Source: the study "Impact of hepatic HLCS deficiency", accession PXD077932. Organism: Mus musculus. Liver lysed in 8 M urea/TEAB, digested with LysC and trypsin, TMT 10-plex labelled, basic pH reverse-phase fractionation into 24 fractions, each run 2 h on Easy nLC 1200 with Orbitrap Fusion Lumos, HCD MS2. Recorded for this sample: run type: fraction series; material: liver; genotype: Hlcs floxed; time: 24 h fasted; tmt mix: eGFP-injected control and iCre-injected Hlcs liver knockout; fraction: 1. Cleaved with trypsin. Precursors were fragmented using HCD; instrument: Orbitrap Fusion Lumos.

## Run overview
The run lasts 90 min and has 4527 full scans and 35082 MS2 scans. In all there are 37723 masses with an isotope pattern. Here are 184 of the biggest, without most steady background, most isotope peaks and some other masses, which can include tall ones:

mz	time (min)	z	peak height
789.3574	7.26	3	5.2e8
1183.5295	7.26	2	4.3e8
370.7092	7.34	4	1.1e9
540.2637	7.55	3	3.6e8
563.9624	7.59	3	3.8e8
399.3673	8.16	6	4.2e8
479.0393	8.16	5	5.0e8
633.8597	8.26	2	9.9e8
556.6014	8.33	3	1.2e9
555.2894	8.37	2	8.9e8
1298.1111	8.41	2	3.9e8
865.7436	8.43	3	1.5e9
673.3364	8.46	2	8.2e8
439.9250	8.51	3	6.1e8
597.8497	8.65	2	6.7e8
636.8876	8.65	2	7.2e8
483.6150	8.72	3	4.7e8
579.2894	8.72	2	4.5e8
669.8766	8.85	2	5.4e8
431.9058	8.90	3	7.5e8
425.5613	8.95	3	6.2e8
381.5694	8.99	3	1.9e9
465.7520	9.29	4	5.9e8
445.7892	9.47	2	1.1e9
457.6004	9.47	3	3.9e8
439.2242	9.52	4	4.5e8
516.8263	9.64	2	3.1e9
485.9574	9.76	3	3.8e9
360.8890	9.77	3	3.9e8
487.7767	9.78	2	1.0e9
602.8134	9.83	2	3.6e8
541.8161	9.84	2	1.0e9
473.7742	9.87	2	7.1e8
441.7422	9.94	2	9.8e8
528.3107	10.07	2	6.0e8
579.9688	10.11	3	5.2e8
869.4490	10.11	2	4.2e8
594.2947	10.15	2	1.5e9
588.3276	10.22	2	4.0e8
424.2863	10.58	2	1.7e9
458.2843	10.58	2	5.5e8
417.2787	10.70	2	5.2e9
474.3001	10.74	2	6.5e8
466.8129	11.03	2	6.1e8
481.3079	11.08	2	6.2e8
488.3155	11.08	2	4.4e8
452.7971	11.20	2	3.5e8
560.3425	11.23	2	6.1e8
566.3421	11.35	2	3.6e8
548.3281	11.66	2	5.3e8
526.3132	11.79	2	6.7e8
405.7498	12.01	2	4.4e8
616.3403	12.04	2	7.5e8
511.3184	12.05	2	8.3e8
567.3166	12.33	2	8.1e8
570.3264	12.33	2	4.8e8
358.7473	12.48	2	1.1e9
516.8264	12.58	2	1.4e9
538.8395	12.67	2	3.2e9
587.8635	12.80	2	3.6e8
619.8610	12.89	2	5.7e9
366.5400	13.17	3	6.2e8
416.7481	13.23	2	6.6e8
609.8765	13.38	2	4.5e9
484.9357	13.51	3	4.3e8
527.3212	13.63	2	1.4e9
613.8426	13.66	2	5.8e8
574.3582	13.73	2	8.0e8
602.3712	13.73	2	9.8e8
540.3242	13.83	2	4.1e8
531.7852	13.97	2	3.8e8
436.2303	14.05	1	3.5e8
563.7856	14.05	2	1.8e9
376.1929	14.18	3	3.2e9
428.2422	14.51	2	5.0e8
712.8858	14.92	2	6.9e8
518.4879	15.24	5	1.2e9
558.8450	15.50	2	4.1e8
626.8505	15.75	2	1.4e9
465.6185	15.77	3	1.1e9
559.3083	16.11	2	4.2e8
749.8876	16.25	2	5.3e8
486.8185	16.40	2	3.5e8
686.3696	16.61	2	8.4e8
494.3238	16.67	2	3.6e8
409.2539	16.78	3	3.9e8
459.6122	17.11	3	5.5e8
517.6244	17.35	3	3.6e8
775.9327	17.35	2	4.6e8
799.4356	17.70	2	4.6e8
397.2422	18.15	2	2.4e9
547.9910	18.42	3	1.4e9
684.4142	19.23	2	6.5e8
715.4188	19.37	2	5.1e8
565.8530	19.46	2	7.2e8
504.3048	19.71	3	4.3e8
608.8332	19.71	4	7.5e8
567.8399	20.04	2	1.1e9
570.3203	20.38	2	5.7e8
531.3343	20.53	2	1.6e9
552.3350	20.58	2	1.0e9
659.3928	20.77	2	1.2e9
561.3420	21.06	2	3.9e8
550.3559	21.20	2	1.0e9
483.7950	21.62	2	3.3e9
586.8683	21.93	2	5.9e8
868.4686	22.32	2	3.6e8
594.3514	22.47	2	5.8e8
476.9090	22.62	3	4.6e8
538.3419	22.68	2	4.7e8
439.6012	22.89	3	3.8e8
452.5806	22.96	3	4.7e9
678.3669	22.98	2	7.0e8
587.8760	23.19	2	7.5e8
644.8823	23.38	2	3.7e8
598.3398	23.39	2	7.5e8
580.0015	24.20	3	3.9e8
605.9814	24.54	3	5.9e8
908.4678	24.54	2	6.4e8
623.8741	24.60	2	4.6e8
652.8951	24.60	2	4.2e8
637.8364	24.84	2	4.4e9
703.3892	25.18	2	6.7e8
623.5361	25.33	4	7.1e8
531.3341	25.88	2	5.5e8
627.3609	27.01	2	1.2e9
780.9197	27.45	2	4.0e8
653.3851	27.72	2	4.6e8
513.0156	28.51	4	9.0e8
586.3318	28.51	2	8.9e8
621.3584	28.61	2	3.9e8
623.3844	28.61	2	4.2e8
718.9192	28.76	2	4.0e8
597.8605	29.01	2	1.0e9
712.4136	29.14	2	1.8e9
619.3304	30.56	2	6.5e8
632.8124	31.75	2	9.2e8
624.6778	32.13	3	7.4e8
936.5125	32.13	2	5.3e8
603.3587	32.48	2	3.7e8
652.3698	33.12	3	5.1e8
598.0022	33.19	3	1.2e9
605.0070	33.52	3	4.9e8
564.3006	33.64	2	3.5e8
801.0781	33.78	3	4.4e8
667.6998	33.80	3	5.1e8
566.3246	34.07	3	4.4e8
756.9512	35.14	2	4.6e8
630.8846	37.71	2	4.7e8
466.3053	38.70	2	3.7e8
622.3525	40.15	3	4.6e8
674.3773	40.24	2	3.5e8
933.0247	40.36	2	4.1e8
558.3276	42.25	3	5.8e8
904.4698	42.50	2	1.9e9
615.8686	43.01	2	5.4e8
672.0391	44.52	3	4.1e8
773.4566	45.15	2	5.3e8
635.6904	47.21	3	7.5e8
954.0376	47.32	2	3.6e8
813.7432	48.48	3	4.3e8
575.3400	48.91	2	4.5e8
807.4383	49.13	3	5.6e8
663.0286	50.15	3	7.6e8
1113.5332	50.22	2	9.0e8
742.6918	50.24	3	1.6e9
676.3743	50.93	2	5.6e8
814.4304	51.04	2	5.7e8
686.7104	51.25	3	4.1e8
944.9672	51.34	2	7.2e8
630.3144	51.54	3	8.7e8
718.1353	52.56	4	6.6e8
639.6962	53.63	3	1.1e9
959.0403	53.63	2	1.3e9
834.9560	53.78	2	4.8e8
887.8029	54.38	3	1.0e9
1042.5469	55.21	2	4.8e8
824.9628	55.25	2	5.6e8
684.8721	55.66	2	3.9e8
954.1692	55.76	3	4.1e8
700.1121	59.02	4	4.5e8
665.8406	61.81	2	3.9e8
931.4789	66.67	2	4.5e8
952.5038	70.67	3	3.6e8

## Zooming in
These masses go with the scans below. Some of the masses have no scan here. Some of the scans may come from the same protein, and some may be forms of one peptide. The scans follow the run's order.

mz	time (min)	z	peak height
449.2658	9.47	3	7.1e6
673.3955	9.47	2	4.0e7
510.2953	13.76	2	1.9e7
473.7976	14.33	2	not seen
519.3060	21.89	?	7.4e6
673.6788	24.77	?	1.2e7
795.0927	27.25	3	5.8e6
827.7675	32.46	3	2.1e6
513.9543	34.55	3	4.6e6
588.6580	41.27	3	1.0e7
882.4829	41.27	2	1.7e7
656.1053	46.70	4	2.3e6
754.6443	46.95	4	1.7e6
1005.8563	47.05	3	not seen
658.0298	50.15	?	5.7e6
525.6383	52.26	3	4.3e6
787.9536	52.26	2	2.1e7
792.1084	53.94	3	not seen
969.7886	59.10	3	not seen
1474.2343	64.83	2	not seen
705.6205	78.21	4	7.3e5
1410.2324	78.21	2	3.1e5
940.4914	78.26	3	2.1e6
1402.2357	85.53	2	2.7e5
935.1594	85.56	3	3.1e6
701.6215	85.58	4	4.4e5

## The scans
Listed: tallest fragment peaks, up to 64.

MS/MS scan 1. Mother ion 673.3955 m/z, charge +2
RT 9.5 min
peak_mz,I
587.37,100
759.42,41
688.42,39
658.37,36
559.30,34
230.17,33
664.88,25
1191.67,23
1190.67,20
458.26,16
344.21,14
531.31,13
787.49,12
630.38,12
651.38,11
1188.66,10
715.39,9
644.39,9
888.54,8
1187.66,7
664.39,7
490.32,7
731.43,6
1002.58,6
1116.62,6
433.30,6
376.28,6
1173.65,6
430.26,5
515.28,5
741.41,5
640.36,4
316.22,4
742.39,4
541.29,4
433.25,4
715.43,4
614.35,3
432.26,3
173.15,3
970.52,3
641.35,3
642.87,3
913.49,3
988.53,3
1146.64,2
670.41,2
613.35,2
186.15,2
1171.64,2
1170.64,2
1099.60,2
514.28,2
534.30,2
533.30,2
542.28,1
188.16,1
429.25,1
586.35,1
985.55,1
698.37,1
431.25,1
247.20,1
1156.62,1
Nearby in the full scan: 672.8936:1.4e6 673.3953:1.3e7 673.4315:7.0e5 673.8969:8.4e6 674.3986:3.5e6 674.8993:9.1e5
Best hit: (tmt)-NNTVTPGGK(tmt) (99%)
Annotation:
mz,ion
230.17,intact tag
316.22,a1
344.21,b1
376.28,y1
430.26,a2
433.30,y2
458.26,b2
490.32,y3
531.31,a3
541.29,b3-18
542.28,b3-17
559.30,b3
587.37,y4
630.38,a4
640.36,b4-18
641.35,b4-17
658.37,b4
664.39,precursor-18^2+
664.88,precursor-17^2+
670.41,y5-18
688.42,y5
731.43,a5
741.41,b5-18
742.39,b5-17
759.42,b5
787.49,y6
888.54,y7
913.49,b7
970.52,b8
985.55,y8-17
1002.58,y8

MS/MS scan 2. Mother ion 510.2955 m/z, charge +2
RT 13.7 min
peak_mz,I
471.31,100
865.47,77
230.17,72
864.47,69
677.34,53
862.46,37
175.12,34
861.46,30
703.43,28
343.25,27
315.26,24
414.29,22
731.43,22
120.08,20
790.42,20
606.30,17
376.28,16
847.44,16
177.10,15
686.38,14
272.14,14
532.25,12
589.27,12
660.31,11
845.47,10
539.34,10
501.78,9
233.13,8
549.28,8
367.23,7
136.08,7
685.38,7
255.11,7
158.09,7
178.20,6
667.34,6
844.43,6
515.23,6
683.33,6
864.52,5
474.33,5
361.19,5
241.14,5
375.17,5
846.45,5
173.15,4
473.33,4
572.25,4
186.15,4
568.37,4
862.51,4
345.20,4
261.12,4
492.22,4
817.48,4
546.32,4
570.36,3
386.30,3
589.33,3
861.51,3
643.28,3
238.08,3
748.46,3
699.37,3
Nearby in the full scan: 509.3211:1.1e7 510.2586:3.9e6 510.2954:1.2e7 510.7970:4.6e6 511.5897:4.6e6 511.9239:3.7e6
Best hit: (tmt)-IAGPYNR (99%)
Annotation:
mz,ion
136.08,imm. Y
158.09,y1-17
175.12,y1
230.17,intact tag
233.13,internal PY-28
261.12,internal PY
272.14,y2-17
315.26,a1
343.25,b1
375.17,internal PYN
386.30,a2
414.29,b2
471.31,b3
501.78,precursor-17^2+
532.25,y4-17
549.28,y4
568.37,b4
589.27,y5-17
606.30,y5
660.31,y6-17
677.34,y6
703.43,a5
731.43,b5
817.48,a6
845.47,b6

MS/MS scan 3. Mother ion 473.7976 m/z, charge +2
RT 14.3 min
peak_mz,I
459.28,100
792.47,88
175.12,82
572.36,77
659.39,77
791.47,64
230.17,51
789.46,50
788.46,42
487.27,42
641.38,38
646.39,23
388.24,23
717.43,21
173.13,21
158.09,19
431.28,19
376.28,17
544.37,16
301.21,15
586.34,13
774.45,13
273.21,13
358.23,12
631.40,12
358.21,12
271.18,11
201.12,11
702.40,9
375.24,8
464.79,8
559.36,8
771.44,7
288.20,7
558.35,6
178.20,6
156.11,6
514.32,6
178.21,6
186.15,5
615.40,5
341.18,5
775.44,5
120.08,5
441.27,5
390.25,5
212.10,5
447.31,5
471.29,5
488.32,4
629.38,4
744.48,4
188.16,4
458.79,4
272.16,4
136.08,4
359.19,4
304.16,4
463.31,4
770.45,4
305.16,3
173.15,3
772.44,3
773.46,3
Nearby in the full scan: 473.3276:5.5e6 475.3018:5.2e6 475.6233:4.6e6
Best hit: (tmt)-ASAISIR (90%) or (tmt)-ASAISLR (10%)
Annotation (top candidate):
mz,ion
158.09,y1-17
173.13,internal IS-28
175.12,y1
201.12,internal IS
230.17,intact tag
271.18,y2-17
272.16,internal SAI
273.21,a1
288.20,y2
301.21,b1
358.21,y3-17
359.19,internal SAIS
375.24,y3
388.24,b2
431.28,a3
441.27,b3-18
459.28,b3
464.79,precursor-18^2+
471.29,y4-17
488.32,y4
544.37,a4
559.36,y5
572.36,b4
631.40,a5
641.38,b5-18
646.39,y6
659.39,b5

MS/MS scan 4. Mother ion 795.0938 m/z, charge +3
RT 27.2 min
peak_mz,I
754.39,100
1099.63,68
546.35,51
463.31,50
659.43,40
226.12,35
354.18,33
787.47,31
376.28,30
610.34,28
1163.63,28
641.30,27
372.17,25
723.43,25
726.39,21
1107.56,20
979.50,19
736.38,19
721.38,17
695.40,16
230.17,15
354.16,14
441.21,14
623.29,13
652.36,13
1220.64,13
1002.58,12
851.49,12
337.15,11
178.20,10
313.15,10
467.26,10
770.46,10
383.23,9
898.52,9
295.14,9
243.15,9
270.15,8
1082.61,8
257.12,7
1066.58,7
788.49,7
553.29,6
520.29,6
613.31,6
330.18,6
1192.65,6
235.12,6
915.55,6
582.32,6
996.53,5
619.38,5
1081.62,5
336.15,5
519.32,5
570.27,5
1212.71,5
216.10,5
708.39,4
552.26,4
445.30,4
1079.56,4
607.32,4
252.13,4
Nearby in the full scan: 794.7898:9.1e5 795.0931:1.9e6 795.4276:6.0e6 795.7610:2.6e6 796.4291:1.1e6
Best hit: FSHPTALPQQLPSQQLM(ox)SK(tmt) (99%)
Annotation:
mz,ion
216.10,internal SQ
226.12,internal PQ
230.17,intact tag
235.12,internal HP
252.13,internal PTA-18
257.12,internal QQ
270.15,internal PTA
295.14,internal PSQ-18
313.15,internal PSQ
354.16,b3-18
354.18,internal PQQ
372.17,b3
376.28,y1
383.23,internal PTAL
441.21,internal PSQQ
445.30,y2-18
463.31,y2
467.26,internal LPQQ
546.35,y3-64
552.26,b5-18
570.27,b5
582.32,y8^2+
610.34,y3
613.31,a6
623.29,b6-18
641.30,b6
659.43,y4-64
723.43,y4
726.39,a7
736.38,b7-18
754.39,b7
851.49,y5
915.55,y6-64
979.50,b9
1002.58,y7-64
1066.58,y7
1079.56,a10
1099.63,y8-64
1107.56,b10
1163.63,y8
1192.65,a11
1212.71,y9-64
1220.64,b11

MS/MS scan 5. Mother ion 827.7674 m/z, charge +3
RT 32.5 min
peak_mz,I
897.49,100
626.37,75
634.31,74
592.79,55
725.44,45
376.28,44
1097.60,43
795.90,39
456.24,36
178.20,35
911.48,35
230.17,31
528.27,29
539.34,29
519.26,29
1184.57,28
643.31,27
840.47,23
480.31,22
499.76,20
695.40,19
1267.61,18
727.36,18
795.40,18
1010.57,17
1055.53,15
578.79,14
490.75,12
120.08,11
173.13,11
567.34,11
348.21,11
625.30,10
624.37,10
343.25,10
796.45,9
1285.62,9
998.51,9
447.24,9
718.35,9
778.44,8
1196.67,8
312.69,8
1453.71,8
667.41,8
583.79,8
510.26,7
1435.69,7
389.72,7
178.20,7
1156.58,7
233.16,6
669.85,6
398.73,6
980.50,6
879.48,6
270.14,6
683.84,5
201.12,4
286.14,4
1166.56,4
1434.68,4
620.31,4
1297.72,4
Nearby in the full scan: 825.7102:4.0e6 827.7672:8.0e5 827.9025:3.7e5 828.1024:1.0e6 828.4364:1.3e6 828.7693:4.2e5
Best hit: (tmt)-LHSGATDSGETVSIGDVSYK(tmt) (99%)
Annotation:
mz,ion
173.13,internal TV-28
201.12,internal TV
230.17,intact tag
286.14,internal IGD
312.69,b4^2+
343.25,b1
348.21,b5^2+
376.28,y1
389.72,b6-18^2+
398.73,b6^2+
447.24,b7-18^2+
456.24,b7^2+
480.31,b2
490.75,b8-18^2+
499.76,b8^2+
519.26,b9-18^2+
528.27,b9^2+
539.34,y2
567.34,b3
583.79,b10-18^2+
592.79,b10^2+
624.37,b4
626.37,y3
634.31,b11-18^2+
643.31,b11^2+
667.41,a5
683.84,b12-18^2+
695.40,b5
725.44,y4
727.36,b13-18^2+
778.44,b6-18
796.45,b6
840.47,y5
879.48,y6-18
897.49,y6
911.48,b7
980.50,b8-18
998.51,b8
1010.57,y7
1055.53,b9
1097.60,y8
1156.58,a10
1166.56,b10-18
1184.57,b10
1196.67,y9
1267.61,b11-18
1285.62,b11
1297.72,y10
1453.71,b13-18

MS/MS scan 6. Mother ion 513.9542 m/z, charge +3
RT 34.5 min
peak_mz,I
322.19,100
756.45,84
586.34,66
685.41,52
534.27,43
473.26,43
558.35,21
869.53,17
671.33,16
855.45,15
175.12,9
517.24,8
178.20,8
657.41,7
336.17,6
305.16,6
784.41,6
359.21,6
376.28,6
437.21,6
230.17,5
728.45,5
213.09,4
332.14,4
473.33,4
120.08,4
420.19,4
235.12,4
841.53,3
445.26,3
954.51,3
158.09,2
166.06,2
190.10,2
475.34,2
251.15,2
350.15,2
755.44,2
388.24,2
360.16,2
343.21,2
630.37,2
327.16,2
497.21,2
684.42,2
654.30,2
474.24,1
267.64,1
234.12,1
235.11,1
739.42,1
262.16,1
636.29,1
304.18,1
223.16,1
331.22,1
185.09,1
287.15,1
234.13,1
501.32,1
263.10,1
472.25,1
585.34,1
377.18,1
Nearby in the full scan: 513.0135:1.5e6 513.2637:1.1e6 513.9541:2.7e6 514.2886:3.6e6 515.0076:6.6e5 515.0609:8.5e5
Best hit: (tmt)-ENLVAIHPDFR (99%)
Annotation:
mz,ion
120.08,imm. F
158.09,y1-17
175.12,y1
185.09,internal PD-28
213.09,internal PD
223.16,internal IH-28
230.17,intact tag
235.11,internal DF-28
235.12,internal HP
251.15,internal IH
263.10,internal DF
267.64,y4^2+
304.18,y2-18
305.16,y2-17
322.19,y2
327.16,y5-18^2+
331.22,a1
336.17,y5^2+
350.15,internal HPD
359.21,b1
360.16,internal PDF
420.19,y3-17
437.21,y3
445.26,a2
473.26,b2
497.21,internal HPDF
517.24,y4-17
534.27,y4
558.35,a3
586.34,b3
654.30,y5-17
657.41,a4
671.33,y5
685.41,b4
728.45,a5
739.42,b5-17
756.45,b5
784.41,y6
841.53,a6
855.45,y7
869.53,b6
954.51,y8

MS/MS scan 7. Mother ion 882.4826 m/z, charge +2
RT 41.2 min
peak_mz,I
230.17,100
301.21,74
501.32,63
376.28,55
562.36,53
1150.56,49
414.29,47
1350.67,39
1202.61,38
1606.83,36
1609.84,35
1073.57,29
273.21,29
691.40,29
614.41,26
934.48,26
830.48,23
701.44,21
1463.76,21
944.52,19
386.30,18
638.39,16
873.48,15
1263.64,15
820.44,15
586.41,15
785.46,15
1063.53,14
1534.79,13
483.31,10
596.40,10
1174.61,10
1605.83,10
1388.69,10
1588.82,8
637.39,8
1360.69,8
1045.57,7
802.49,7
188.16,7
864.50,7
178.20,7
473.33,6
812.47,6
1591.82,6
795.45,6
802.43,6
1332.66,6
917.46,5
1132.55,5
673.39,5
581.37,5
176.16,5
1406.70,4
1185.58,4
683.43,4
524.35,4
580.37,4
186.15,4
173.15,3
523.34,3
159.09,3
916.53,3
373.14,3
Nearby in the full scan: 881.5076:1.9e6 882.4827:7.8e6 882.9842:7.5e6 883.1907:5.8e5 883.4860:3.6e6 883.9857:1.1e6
Best hit: (tmt)-AISISENEEWK(tmt) (99%)
Annotation:
mz,ion
159.09,imm. W
230.17,intact tag
273.21,a1
301.21,b1
373.14,internal ENE
376.28,y1
386.30,a2
414.29,b2
473.33,a3
483.31,b3-18
501.32,b3
562.36,y2
586.41,a4
596.40,b4-18
614.41,b4
673.39,y3-18
683.43,b5-18
691.40,y3
701.44,b5
802.43,y4-18
802.49,a6
812.47,b6-18
820.44,y4
830.48,b6
873.48,precursor-18^2+
916.53,a7
917.46,y5-17
934.48,y5
944.52,b7
1045.57,a8
1063.53,y6
1073.57,b8
1132.55,y7-18
1150.56,y7
1174.61,a9
1185.58,b9-17
1202.61,b9
1263.64,y8
1332.66,y9-18
1350.67,y9
1360.69,a10
1388.69,b10
1463.76,y10

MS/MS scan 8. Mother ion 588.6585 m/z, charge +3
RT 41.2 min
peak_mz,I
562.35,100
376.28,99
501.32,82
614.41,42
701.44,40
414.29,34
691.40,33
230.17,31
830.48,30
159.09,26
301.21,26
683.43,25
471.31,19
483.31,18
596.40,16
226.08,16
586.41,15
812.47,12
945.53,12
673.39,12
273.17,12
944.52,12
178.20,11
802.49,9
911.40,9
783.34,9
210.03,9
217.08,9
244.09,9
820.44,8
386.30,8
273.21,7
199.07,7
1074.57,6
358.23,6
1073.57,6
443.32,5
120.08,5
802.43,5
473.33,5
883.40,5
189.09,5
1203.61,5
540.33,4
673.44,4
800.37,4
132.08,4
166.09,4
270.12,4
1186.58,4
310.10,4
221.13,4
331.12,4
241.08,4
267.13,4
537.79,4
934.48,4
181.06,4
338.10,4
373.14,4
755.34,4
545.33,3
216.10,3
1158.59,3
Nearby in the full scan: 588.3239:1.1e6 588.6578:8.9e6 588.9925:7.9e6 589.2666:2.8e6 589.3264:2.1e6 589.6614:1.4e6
The same neutral mass as scan 7, at another charge and at about the same time. Recurring here: that scan's b6, b7, b8, y1, y2, y3, y4 and y5.
Best hit: (tmt)-AISISENEEWK(tmt) (99%)
Annotation:
mz,ion
159.09,imm. W
189.09,internal SE-28
199.07,internal SE-18
216.10,internal EN-28
217.08,internal SE
226.08,internal EN-18
230.17,intact tag
244.09,internal EN
273.17,y2-17^2+
273.21,a1
301.21,b1
331.12,internal SEN
373.14,internal ENE
376.28,y1
386.30,a2
414.29,b2
473.33,a3
483.31,b3-18
501.32,b3
545.33,y2-17
562.35,y2
586.41,a4
596.40,b4-18
614.41,b4
673.39,y3-18
673.44,a5
683.43,b5-18
691.40,y3
701.44,b5
802.43,y4-18
802.49,a6
812.47,b6-18
820.44,y4
830.48,b6
934.48,y5
944.52,b7
945.53,b7 isotope
1073.57,b8
1074.57,b8 isotope

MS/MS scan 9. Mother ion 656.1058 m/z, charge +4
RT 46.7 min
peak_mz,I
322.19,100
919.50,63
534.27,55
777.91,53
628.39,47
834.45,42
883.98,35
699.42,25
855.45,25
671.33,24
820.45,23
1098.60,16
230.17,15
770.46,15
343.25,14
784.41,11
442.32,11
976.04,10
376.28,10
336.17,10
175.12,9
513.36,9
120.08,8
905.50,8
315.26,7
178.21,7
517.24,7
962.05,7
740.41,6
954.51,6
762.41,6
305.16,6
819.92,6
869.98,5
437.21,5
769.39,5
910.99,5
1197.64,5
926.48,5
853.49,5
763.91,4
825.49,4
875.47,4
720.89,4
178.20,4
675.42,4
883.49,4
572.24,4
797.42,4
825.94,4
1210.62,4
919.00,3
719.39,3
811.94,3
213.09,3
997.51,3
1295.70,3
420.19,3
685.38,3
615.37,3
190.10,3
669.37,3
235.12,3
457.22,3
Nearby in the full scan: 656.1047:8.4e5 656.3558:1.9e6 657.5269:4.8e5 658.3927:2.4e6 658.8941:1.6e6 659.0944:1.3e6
Compared with scan 6, the neutral mass is about 1081.55 Da heavier. The peaks in common include that scan's y2, y3, y4, y5, y5^2+, y6, y7 and y8.
Best hit: (tmt)-IVADAANVDGRENLVAIHPDFR (99%)
Annotation:
mz,ion
120.08,imm. F
175.12,y1
213.09,internal PD
230.17,intact tag
235.12,internal HP
305.16,y2-17
315.26,a1
322.19,y2
336.17,y5^2+
343.25,b1
420.19,y3-17
437.21,y3
442.32,b2
457.22,internal GREN
513.36,b3
517.24,y4-17
534.27,y4
628.39,b4
671.33,y5
699.42,b5
720.89,b12^2+
762.41,y13^2+
769.39,b13-17^2+
770.46,b6
777.91,b13^2+
784.41,y6
819.92,y14^2+
825.94,b14-17^2+
834.45,b14^2+
855.45,y7
875.47,b15-17^2+
883.98,b15^2+
910.99,b16-17^2+
919.50,b16^2+
926.48,y16^2+
954.51,y8
976.04,b17^2+
997.51,y18^2+
1098.60,b9

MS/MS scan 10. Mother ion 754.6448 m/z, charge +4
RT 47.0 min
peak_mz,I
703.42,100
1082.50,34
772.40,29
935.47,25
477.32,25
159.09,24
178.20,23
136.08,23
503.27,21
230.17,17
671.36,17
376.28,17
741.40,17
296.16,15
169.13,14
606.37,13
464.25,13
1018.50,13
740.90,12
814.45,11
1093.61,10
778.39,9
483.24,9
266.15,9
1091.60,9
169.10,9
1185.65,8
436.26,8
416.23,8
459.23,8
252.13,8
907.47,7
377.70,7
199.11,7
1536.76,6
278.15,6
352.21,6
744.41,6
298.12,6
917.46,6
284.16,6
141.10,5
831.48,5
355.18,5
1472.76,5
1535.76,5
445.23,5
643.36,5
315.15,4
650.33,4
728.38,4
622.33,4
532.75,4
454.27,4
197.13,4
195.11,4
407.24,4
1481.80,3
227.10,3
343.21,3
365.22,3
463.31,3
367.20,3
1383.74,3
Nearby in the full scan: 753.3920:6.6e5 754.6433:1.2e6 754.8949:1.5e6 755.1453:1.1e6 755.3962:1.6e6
Best hit: (tmt)-GSEPATYM(ox)PVSVAPPTPAWQPETK(tmt) (98%)
Annotation:
mz,ion
136.08,imm. Y
141.10,internal PA-28
159.09,imm. W
169.10,internal PA
169.13,internal PV-28
195.11,internal PP
197.13,internal PV
199.11,internal PT
227.10,internal EP
230.17,intact tag
266.15,internal APP
278.15,internal PPT-18
284.16,internal PVS
296.16,internal PPT
315.15,internal WQ
343.21,y4-18^2+
352.21,y4^2+
355.18,internal PAW
365.22,internal VAPP
367.20,internal APPT
376.28,y1
407.24,y5-18^2+
454.27,internal PVSVA
464.25,internal PPTPA
477.32,y2
483.24,internal PAWQ
503.27,b3
606.37,y3
643.36,a5
650.33,internal PPTPAW
671.36,b5
703.42,y4
740.90,y11^2+
741.40,y11^2+ isotope
744.41,a6
772.40,b6
814.45,y5-17
831.48,y5
907.47,a7
917.46,b7-18
935.47,b7
1018.50,b8-64
1082.50,b8
1185.65,y8
1383.74,y10
1535.76,b13
1536.76,b13 isotope

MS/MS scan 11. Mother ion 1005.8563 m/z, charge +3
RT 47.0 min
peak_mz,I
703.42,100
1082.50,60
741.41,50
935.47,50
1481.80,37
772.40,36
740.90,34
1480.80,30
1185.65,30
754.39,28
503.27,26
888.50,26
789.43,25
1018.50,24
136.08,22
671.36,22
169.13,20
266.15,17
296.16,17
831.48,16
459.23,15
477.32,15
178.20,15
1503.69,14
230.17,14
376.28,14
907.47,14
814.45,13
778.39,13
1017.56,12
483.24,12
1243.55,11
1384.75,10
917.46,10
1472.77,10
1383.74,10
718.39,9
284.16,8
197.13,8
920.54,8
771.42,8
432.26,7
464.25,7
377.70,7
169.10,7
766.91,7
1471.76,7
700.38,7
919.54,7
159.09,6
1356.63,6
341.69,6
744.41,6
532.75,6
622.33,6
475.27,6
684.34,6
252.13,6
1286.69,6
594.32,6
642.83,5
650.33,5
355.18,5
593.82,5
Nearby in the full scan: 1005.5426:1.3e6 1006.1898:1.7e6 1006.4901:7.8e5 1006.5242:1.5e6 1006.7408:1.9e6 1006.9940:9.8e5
The same neutral mass as scan 10, at another charge and at about the same time. Shared peaks include scan 10's b8, y1, y2, y4, y5, y8, y10 and y11^2+.
Best hit: (tmt)-GSEPATYM(ox)PVSVAPPTPAWQPETK(tmt) (99%)
Annotation:
mz,ion
136.08,imm. Y
159.09,imm. W
169.10,internal PA
169.13,internal PV-28
197.13,internal PV
230.17,intact tag
266.15,internal APP
284.16,internal PVS
296.16,internal PPT
355.18,internal PAW
376.28,y1
464.25,internal PPTPA
475.27,a3
477.32,y2
483.24,internal PAWQ
503.27,b3
650.33,internal PPTPAW
671.36,b5
703.42,y4
740.90,y11^2+
741.41,y11^2+ isotope
744.41,a6
754.39,b6-18
772.40,b6
814.45,y5-17
831.48,y5
907.47,a7
917.46,b7-18
935.47,b7
1017.56,y6
1018.50,b8-64
1082.50,b8
1185.65,y8
1286.69,y9
1383.74,y10
1384.75,y10 isotope
1471.76,b13-64
1472.77,b13-64 isotope
1480.80,y11
1481.80,y11 isotope

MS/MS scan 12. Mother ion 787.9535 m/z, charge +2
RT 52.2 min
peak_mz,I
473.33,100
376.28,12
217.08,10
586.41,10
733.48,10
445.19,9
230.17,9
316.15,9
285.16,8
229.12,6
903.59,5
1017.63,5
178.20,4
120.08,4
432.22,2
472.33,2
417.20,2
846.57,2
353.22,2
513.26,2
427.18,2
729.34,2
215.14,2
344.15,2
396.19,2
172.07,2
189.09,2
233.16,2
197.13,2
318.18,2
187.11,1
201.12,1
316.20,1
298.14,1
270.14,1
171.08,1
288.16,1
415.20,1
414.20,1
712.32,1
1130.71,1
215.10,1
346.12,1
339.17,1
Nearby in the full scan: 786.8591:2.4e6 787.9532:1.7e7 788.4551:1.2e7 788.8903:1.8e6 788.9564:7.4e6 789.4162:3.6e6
Best hit: TDVEINGLFIPK(tmt) (99%)
Annotation:
mz,ion
120.08,imm. F
172.07,internal NG
187.11,internal DV-28
189.09,a2
201.12,internal VE-28
215.10,internal DV
217.08,b2
229.12,internal VE
230.17,intact tag
285.16,internal ING
288.16,a3
298.14,b3-18
316.15,b3
318.18,internal GLF
344.15,internal DVE
376.28,y1
414.20,internal EING
417.20,a4
427.18,b4-18
432.22,internal NGLF
445.19,b4
473.33,y2
586.41,y3
712.32,b7-17
729.34,b7
733.48,y4
846.57,y5
903.59,y6
1017.63,y7
1130.71,y8

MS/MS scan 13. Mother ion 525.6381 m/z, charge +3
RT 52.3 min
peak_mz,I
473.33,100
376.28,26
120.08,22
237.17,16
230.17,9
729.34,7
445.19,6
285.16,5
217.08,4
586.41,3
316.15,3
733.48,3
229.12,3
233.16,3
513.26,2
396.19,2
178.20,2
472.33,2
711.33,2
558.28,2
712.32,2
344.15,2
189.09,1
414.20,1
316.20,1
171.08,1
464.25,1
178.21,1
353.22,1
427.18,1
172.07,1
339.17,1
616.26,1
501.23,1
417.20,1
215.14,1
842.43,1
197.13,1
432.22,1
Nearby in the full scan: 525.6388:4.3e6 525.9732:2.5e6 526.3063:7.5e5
The same neutral mass as scan 12, in a different charge state and at about the same time. Recurring here: scan 12's b2, b3, b4, b7, y1, y2, y3 and y4.
Best hit: TDVEINGLFIPK(tmt) (99%)
Annotation:
mz,ion
120.08,imm. F
172.07,internal NG
189.09,a2
217.08,b2
229.12,internal VE
230.17,intact tag
237.17,y2^2+
285.16,internal ING
316.15,b3
344.15,internal DVE
376.28,y1
414.20,internal EING
417.20,a4
427.18,b4-18
432.22,internal NGLF
445.19,b4
473.33,y2
558.28,b5
586.41,y3
711.33,b7-18
712.32,b7-17
729.34,b7
733.48,y4
842.43,b8

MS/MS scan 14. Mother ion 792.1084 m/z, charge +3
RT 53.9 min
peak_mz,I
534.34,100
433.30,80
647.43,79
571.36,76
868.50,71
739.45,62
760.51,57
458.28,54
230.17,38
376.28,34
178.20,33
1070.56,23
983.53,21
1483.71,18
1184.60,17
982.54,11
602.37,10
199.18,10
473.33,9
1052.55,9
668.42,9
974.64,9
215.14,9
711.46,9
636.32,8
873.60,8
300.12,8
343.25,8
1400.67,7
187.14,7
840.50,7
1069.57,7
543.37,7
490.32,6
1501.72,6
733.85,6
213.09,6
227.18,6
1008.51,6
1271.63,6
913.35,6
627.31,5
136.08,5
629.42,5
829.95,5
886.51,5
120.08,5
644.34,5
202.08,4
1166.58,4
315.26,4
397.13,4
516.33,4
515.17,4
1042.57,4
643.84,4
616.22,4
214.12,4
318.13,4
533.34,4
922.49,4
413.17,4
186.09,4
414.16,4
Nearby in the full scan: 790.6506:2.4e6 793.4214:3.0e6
Best hit: (tmt)-IDLPAEN(deam)SNSETIIITGK(tmt) (95%)
Annotation:
mz,ion
187.14,internal TI-28
199.18,internal II-28
202.08,internal SN
215.14,internal TI
227.18,internal II
230.17,intact tag
300.12,internal SET-18
315.26,a1
318.13,internal SET
343.25,b1
376.28,y1
413.17,internal PAEN(deam)
433.30,y2
458.28,b2
516.33,y3-18
534.34,y3
543.37,a3
571.36,b3
629.42,y4-18
647.43,y4
668.42,b4
711.46,a5
739.45,b5
760.51,y5
840.50,a6
868.50,b6
873.60,y6
974.64,y7
983.53,b7
1042.57,a8
1052.55,b8-18
1070.56,b8
1166.58,b9-18
1184.60,b9
1271.63,b10
1400.67,b11
1483.71,b12-18
1501.72,b12

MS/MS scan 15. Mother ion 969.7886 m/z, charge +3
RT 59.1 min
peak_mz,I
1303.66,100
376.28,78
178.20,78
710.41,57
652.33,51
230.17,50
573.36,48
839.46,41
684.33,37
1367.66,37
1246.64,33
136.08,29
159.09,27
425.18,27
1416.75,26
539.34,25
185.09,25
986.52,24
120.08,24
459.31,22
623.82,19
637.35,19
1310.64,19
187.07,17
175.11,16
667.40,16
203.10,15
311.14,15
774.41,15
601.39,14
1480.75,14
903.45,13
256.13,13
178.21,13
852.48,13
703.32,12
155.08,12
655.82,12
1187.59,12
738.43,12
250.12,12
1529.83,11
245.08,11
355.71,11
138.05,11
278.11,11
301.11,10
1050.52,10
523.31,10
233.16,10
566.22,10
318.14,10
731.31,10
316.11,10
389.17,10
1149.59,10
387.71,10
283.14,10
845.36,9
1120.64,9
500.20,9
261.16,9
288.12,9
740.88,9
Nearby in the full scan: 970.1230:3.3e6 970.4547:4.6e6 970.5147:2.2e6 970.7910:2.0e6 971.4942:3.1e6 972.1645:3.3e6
Best hit: TTADEWGENYFLIGPYFEHNM(ox)K(tmt) (99%)
Annotation:
mz,ion
120.08,imm. F
136.08,imm. Y
159.09,imm. W
175.11,a2
185.09,b2-18
203.10,b2
230.17,intact tag
256.13,b3-18
288.12,internal TAD
301.11,internal GEN
316.11,internal ADE
318.14,internal GPY
355.71,y4-64^2+
376.28,y1
387.71,y4^2+
389.17,b4
425.18,internal NYF
459.31,y2-64
500.20,b5-18
523.31,y2
573.36,y3-64
623.82,y8-64^2+
637.35,y3
652.33,y9-64^2+
655.82,y8^2+
684.33,y9^2+
710.41,y4-64
740.88,y10^2+
774.41,y4
839.46,y5-64
903.45,y5
986.52,y6-64
1050.52,y6
1149.59,y7-64
1246.64,y8-64
1303.66,y9-64
1310.64,y8
1367.66,y9
1416.75,y10-64
1480.75,y10
1529.83,y11-64

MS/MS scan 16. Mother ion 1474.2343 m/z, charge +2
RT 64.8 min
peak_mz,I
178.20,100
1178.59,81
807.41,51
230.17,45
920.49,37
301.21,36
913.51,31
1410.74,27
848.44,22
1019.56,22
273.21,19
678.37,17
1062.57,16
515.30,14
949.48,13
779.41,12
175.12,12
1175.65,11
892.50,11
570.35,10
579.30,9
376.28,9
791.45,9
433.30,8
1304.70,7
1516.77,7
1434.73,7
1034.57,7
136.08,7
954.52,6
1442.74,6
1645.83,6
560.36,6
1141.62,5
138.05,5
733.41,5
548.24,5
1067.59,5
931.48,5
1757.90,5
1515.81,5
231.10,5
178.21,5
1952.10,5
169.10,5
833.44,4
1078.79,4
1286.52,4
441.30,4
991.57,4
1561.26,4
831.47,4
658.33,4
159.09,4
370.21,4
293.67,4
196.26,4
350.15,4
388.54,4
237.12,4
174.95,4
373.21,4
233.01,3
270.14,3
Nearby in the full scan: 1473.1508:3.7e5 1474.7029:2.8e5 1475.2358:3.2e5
Best hit: (tmt)-APATYDTLLQM(ox)EYLDM(ox)VVNETLR (90%)
Annotation:
mz,ion
136.08,imm. Y
175.12,y1
230.17,intact tag
273.21,a1
301.21,b1
441.30,a3
570.35,b4
733.41,b5
848.44,b6
913.51,y8-64
931.48,b7-18
949.48,b7
1034.57,a8
1062.57,b8
1141.62,y10-64
1175.65,b9

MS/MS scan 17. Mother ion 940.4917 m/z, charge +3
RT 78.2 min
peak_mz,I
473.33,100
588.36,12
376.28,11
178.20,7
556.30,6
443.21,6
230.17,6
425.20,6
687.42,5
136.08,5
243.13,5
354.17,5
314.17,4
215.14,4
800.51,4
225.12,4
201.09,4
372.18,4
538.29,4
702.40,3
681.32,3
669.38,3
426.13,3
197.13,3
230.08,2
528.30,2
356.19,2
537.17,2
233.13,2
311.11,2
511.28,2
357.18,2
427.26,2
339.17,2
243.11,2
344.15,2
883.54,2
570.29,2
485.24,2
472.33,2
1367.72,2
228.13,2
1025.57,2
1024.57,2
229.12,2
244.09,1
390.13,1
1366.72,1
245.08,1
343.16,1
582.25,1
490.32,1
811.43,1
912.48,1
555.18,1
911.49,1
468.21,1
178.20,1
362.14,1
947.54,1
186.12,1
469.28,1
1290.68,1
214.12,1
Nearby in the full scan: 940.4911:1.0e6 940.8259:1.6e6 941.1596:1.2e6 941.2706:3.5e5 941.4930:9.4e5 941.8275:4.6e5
Best hit: ELEALIQNLENVVEDYM(ox)LVDPK(tmt) (99%)
Annotation:
mz,ion
136.08,imm. Y
186.12,internal NV-28
201.09,internal EA
214.12,internal NV
215.14,a2
225.12,b2-18
228.13,internal NL
229.12,internal VE
230.17,intact tag
243.11,internal QN
243.13,b2
244.09,internal EN
245.08,internal ED
311.11,internal YM(ox)
314.17,internal LEA
339.17,internal NLE-18
343.16,internal ENV
344.15,internal VED
354.17,b3-18
356.19,internal IQN
357.18,internal NLE
372.18,b3
376.28,y1
425.20,b4-18
426.13,internal DYM(ox)
427.26,internal LEAL
443.21,b4
469.28,internal LIQN
473.33,y2
485.24,internal QNLE
528.30,a5
538.29,b5-18
555.18,internal EDYM(ox)
556.30,b5
588.36,y3
669.38,b6
687.42,y4
800.51,y5
883.54,y6-64
911.49,b8
912.48,b8 isotope
947.54,y6
1024.57,b9
1025.57,b9 isotope
1290.68,y9-64
1366.72,b12
1367.72,b12 isotope

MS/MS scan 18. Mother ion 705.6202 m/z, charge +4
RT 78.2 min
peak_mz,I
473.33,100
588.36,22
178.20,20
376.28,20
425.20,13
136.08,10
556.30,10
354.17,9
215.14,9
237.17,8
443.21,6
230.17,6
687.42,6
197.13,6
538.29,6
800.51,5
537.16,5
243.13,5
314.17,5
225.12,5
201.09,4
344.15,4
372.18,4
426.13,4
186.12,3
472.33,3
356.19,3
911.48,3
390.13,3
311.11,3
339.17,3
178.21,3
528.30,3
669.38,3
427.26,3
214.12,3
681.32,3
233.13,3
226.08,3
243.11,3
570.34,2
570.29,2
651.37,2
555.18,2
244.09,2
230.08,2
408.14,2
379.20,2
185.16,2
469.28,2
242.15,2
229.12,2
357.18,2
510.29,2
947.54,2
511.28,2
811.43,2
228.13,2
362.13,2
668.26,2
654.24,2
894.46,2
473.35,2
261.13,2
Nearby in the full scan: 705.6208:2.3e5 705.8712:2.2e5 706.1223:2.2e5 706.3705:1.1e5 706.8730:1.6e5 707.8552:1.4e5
Same neutral mass as scan 17, in a different charge state and at about the same time. Recurring here: scan 17's b6, b8, y1, y2, y3, y4, y5 and y6.
Best hit: ELEALIQNLENVVEDYM(ox)LVDPK(tmt) (99%)
Annotation:
mz,ion
136.08,imm. Y
186.12,internal NV-28
201.09,internal EA
214.12,internal NV
215.14,a2
225.12,b2-18
226.08,internal EN-18
228.13,internal NL
229.12,internal VE
230.17,intact tag
233.13,internal M(ox)L-28
237.17,y2^2+
242.15,internal IQ
243.11,internal QN
243.13,b2
244.09,internal EN
261.13,internal M(ox)L
311.11,internal YM(ox)
314.17,internal LEA
339.17,internal NLE-18
344.15,internal VED
354.17,b3-18
356.19,internal IQN
357.18,internal NLE
372.18,b3
376.28,y1
390.13,internal EDY-18
408.14,internal EDY
425.20,b4-18
426.13,internal DYM(ox)
427.26,internal LEAL
443.21,b4
469.28,internal LIQN
473.33,y2
528.30,a5
538.29,b5-18
555.18,internal EDYM(ox)
556.30,b5
570.34,y3-18
588.36,y3
651.37,b6-18
669.38,b6
687.42,y4
800.51,y5
894.46,b8-17
911.48,b8
947.54,y6

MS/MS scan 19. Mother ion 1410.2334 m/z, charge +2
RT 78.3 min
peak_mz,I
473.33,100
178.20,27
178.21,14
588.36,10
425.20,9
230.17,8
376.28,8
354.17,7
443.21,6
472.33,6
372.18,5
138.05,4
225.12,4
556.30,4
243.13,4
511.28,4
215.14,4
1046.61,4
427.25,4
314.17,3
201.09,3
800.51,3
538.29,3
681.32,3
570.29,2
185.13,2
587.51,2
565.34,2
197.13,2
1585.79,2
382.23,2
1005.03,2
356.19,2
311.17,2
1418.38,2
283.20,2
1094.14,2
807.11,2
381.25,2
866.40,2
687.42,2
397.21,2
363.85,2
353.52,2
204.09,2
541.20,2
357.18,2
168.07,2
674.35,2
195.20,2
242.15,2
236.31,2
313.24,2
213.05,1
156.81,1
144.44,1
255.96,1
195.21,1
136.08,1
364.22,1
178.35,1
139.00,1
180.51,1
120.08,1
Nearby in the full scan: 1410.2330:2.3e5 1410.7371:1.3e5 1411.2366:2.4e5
Same neutral mass as scan 18, at another charge and at about the same time. Shared peaks include scan 18's b3, b4, b5, y1, y2, y3, y4 and y5.
Best hit: ELEALIQNLENVVEDYM(ox)LVDPK(tmt) (90%)
Annotation:
mz,ion
136.08,imm. Y
185.13,internal AL
201.09,internal EA
215.14,a2
225.12,b2-18
230.17,intact tag
242.15,internal IQ
243.13,b2
314.17,internal LEA
354.17,b3-18
356.19,internal IQN
357.18,internal NLE
372.18,b3
376.28,y1
425.20,b4-18
427.25,internal LEAL
443.21,b4
473.33,y2
538.29,b5-18
556.30,b5
588.36,y3
687.42,y4
800.51,y5
1046.61,y7-64

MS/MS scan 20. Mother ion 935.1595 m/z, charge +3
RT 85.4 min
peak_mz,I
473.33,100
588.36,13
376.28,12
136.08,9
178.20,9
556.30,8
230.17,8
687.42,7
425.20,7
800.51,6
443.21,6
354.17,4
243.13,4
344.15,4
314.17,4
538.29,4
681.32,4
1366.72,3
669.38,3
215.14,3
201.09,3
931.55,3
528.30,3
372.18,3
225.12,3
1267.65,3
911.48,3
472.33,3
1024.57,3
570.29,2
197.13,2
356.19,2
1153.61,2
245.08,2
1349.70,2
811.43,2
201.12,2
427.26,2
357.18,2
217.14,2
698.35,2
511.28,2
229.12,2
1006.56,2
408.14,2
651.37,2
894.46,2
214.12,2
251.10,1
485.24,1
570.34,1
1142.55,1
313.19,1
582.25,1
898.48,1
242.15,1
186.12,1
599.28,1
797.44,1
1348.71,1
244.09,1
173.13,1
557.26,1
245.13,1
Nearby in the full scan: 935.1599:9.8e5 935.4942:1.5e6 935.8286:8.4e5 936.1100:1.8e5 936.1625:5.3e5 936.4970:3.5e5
Relative to scan 18, this peptide measures about 16.00 Da lighter. Recurring here: that scan's b5, b6, b8, y1, y2, y3, y4 and y5. Shifted by that mass: scan 18's y6 to 931.55.
Best hit: ELEALIQNLENVVEDYMLVDPK(tmt) (99%)
Annotation:
mz,ion
136.08,imm. Y
186.12,internal NV-28
201.09,internal EA
201.12,internal VE-28
214.12,internal NV
215.14,a2
217.14,internal ML-28
225.12,b2-18
229.12,internal VE
230.17,intact tag
242.15,internal IQ
243.13,b2
244.09,internal EN
245.08,internal ED
245.13,internal ML
313.19,internal NVV
314.17,internal LEA
344.15,internal VED
354.17,b3-18
356.19,internal IQN
357.18,internal NLE
372.18,b3
376.28,y1
408.14,internal EDY
425.20,b4-18
427.26,internal LEAL
443.21,b4
473.33,y2
485.24,internal QNLE
528.30,a5
538.29,b5-18
556.30,b5
570.34,y3-18
588.36,y3
651.37,b6-18
669.38,b6
687.42,y4
797.44,b7
800.51,y5
811.43,y19^3+
894.46,b8-17
911.48,b8
931.55,y6
1006.56,b9-18
1024.57,b9
1153.61,b10
1267.65,b11
1348.71,b12-18
1349.70,b12-17
1366.72,b12

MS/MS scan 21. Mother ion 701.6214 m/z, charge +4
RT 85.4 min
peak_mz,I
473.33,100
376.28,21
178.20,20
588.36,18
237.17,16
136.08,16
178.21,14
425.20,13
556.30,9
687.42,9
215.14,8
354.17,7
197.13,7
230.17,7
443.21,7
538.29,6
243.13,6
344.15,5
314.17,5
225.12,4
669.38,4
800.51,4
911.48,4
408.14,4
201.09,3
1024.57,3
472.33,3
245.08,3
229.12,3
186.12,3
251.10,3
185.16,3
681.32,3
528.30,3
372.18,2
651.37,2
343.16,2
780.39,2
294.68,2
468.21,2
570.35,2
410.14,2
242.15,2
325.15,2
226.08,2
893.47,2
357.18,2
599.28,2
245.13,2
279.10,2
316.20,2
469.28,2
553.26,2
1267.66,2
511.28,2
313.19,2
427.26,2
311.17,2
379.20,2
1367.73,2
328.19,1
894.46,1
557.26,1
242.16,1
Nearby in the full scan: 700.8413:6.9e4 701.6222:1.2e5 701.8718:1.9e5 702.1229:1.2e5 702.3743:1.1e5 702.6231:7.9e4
The same neutral mass as scan 20, at another charge and at about the same time. Recurring here: that scan's b8, b9, b11, y1, y2, y3, y4 and y5.
Best hit: ELEALIQNLENVVEDYMLVDPK(tmt) (99%)
Annotation:
mz,ion
136.08,imm. Y
201.09,internal EA
215.14,a2
225.12,b2-18
229.12,internal VE
230.17,intact tag
237.17,y2^2+
242.15,internal IQ
243.13,b2
245.08,internal ED
245.13,internal ML
251.10,internal DY-28
279.10,internal DY
294.68,y3^2+
313.19,internal NVV
314.17,internal LEA
325.15,internal ENV-18
328.19,internal VVE
343.16,internal ENV
344.15,internal VED
354.17,b3-18
357.18,internal NLE
372.18,b3
376.28,y1
408.14,internal EDY
410.14,internal DYM
425.20,b4-18
427.26,internal LEAL
443.21,b4
469.28,internal LIQN
473.33,y2
528.30,a5
538.29,b5-18
556.30,b5
570.35,y3-18
588.36,y3
651.37,b6-18
669.38,b6
687.42,y4
800.51,y5
893.47,b8-18
894.46,b8-17
911.48,b8
1024.57,b9
1267.66,b11

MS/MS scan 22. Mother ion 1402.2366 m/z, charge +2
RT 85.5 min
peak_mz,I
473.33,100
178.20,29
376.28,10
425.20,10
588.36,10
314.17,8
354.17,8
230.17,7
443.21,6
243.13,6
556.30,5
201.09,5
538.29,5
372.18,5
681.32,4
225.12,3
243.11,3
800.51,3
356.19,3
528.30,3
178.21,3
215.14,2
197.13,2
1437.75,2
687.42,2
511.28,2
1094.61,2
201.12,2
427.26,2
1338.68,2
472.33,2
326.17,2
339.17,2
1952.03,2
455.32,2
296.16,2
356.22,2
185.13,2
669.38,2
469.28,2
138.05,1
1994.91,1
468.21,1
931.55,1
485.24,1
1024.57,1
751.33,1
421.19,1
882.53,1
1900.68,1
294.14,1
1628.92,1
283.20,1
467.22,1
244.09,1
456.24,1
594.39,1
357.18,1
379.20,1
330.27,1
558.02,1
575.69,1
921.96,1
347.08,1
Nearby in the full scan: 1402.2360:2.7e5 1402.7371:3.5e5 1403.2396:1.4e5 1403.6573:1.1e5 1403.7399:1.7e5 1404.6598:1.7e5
Same neutral mass as scan 20, at another charge and at about the same time. Recurring here: scan 20's b6, b9, y1, y2, y3, y4, y5 and y6.
Best hit: ELEALIQNLENVVEDYMLVDPK(tmt) (99%)
Annotation:
mz,ion
185.13,internal AL
201.09,internal EA
215.14,a2
225.12,b2-18
230.17,intact tag
243.11,internal QN
243.13,b2
244.09,internal EN
296.16,internal LEA-18
314.17,internal LEA
339.17,internal NLE-18
354.17,b3-18
356.19,internal IQN
357.18,internal NLE
372.18,b3
376.28,y1
425.20,b4-18
427.26,internal LEAL
443.21,b4
455.32,y2-18
456.24,internal LENV
469.28,internal LIQN
473.33,y2
485.24,internal QNLE
528.30,a5
538.29,b5-18
556.30,b5
588.36,y3
669.38,b6
687.42,y4
800.51,y5
931.55,y6
1024.57,b9
1094.61,y7
1338.68,y9
1437.75,y10

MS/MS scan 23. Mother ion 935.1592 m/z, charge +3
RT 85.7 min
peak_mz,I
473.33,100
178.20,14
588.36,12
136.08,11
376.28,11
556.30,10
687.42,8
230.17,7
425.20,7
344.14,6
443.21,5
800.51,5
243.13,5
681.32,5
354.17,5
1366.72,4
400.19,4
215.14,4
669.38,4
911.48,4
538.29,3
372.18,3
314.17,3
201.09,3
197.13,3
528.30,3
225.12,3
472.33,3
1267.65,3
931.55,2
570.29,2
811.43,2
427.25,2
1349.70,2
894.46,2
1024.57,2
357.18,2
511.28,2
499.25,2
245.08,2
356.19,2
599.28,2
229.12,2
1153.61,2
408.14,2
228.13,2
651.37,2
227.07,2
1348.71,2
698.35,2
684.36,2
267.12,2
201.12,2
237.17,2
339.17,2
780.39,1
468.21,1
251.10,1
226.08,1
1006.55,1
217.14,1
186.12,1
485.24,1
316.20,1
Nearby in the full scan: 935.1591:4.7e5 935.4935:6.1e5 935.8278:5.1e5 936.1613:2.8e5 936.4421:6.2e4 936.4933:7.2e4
The same neutral mass as scan 21, at another charge and at about the same time. Shared peaks include that scan's b9, b11, y1, y2, y2^2+, y3, y4 and y5.
Best hit: ELEALIQNLENVVEDYMLVDPK(tmt) (99%)
Annotation:
mz,ion
136.08,imm. Y
201.09,internal EA
201.12,internal VE-28
215.14,a2
225.12,b2-18
227.07,internal ED-18
228.13,internal NL
229.12,internal VE
230.17,intact tag
237.17,y2^2+
243.13,b2
245.08,internal ED
314.17,internal LEA
339.17,internal NLE-18
344.14,internal VED
354.17,b3-18
356.19,internal IQN
357.18,internal NLE
372.18,b3
376.28,y1
408.14,internal EDY
425.20,b4-18
427.25,internal LEAL
443.21,b4
473.33,y2
485.24,internal QNLE
528.30,a5
538.29,b5-18
556.30,b5
588.36,y3
651.37,b6-18
669.38,b6
687.42,y4
800.51,y5
894.46,b8-17
911.48,b8
931.55,y6
1006.55,b9-18
1024.57,b9
1153.61,b10
1267.65,b11
1348.71,b12-18
1349.70,b12-17
1366.72,b12

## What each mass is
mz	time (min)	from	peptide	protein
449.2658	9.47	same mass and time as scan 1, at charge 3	(tmt)-NNTVTPGGK(tmt)	Rpl35a
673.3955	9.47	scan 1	(tmt)-NNTVTPGGK(tmt)	Rpl35a
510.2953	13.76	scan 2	(tmt)-IAGPYNR	Hdlbp
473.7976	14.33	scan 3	(tmt)-ASAISIR	Pcnp
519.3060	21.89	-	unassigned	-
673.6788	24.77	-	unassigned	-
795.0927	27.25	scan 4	FSHPTALPQQLPSQQLM(ox)SK(tmt)	Larp1
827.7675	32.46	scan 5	(tmt)-LHSGATDSGETVSIGDVSYK(tmt)	Vwa8
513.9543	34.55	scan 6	(tmt)-ENLVAIHPDFR	Vwa8
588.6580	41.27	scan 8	(tmt)-AISISENEEWK(tmt)	Cyp3a13
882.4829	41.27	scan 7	(tmt)-AISISENEEWK(tmt)	Cyp3a13
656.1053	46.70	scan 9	(tmt)-IVADAANVDGRENLVAIHPDFR	Vwa8
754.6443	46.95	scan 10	(tmt)-GSEPATYM(ox)PVSVAPPTPAWQPETK(tmt)	Larp1
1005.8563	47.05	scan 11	(tmt)-GSEPATYM(ox)PVSVAPPTPAWQPETK(tmt)	Larp1
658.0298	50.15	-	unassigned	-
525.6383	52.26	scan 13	TDVEINGLFIPK(tmt)	Cyp3a13
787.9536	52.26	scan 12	TDVEINGLFIPK(tmt)	Cyp3a13
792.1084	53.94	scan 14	(tmt)-IDLPAEN(deam)SNSETIIITGK(tmt)	Hdlbp
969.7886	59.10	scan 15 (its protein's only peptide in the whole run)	TTADEWGENYFLIGPYFEHNM(ox)K(tmt)	Gys2 (rests on one peptide)
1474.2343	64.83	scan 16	(tmt)-APATYDTLLQM(ox)EYLDM(ox)VVNETLR	Cyp3a13
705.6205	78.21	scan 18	ELEALIQNLENVVEDYM(ox)LVDPK(tmt)	Hdlbp
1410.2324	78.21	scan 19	ELEALIQNLENVVEDYM(ox)LVDPK(tmt)	Hdlbp
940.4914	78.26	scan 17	ELEALIQNLENVVEDYM(ox)LVDPK(tmt)	Hdlbp
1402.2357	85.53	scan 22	ELEALIQNLENVVEDYMLVDPK(tmt)	Hdlbp
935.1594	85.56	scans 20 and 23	ELEALIQNLENVVEDYMLVDPK(tmt)	Hdlbp
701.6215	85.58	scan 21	ELEALIQNLENVVEDYMLVDPK(tmt)	Hdlbp

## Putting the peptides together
- Scans 2, 14, 17, 18, 19, 20, 21, 22 and 23: 3 peptides of Vigilin (Hdlbp, Q8VDJ3). These scans cover residues 237-243, 615-632 and 789-810 of its 1268 residues.
- Scans 4, 10 and 11: 2 peptides of La-related protein 1 (Larp1, Q6ZQ58). These scans cover residues 263-286 and 556-574 of its 1072 residues.
- Scans 5, 6 and 9: 3 peptides of von Willebrand factor A domain-containing protein 8 (Vwa8, Q8CC88). These scans cover residues 46-65 and 876-897 of its 1905 residues.
- Scans 7, 8, 12, 13 and 16: 3 peptides of Cytochrome P450 3A13 (Cyp3a13, Q64464). These scans cover residues 117-127, 343-365 and 379-390 of its 503 residues.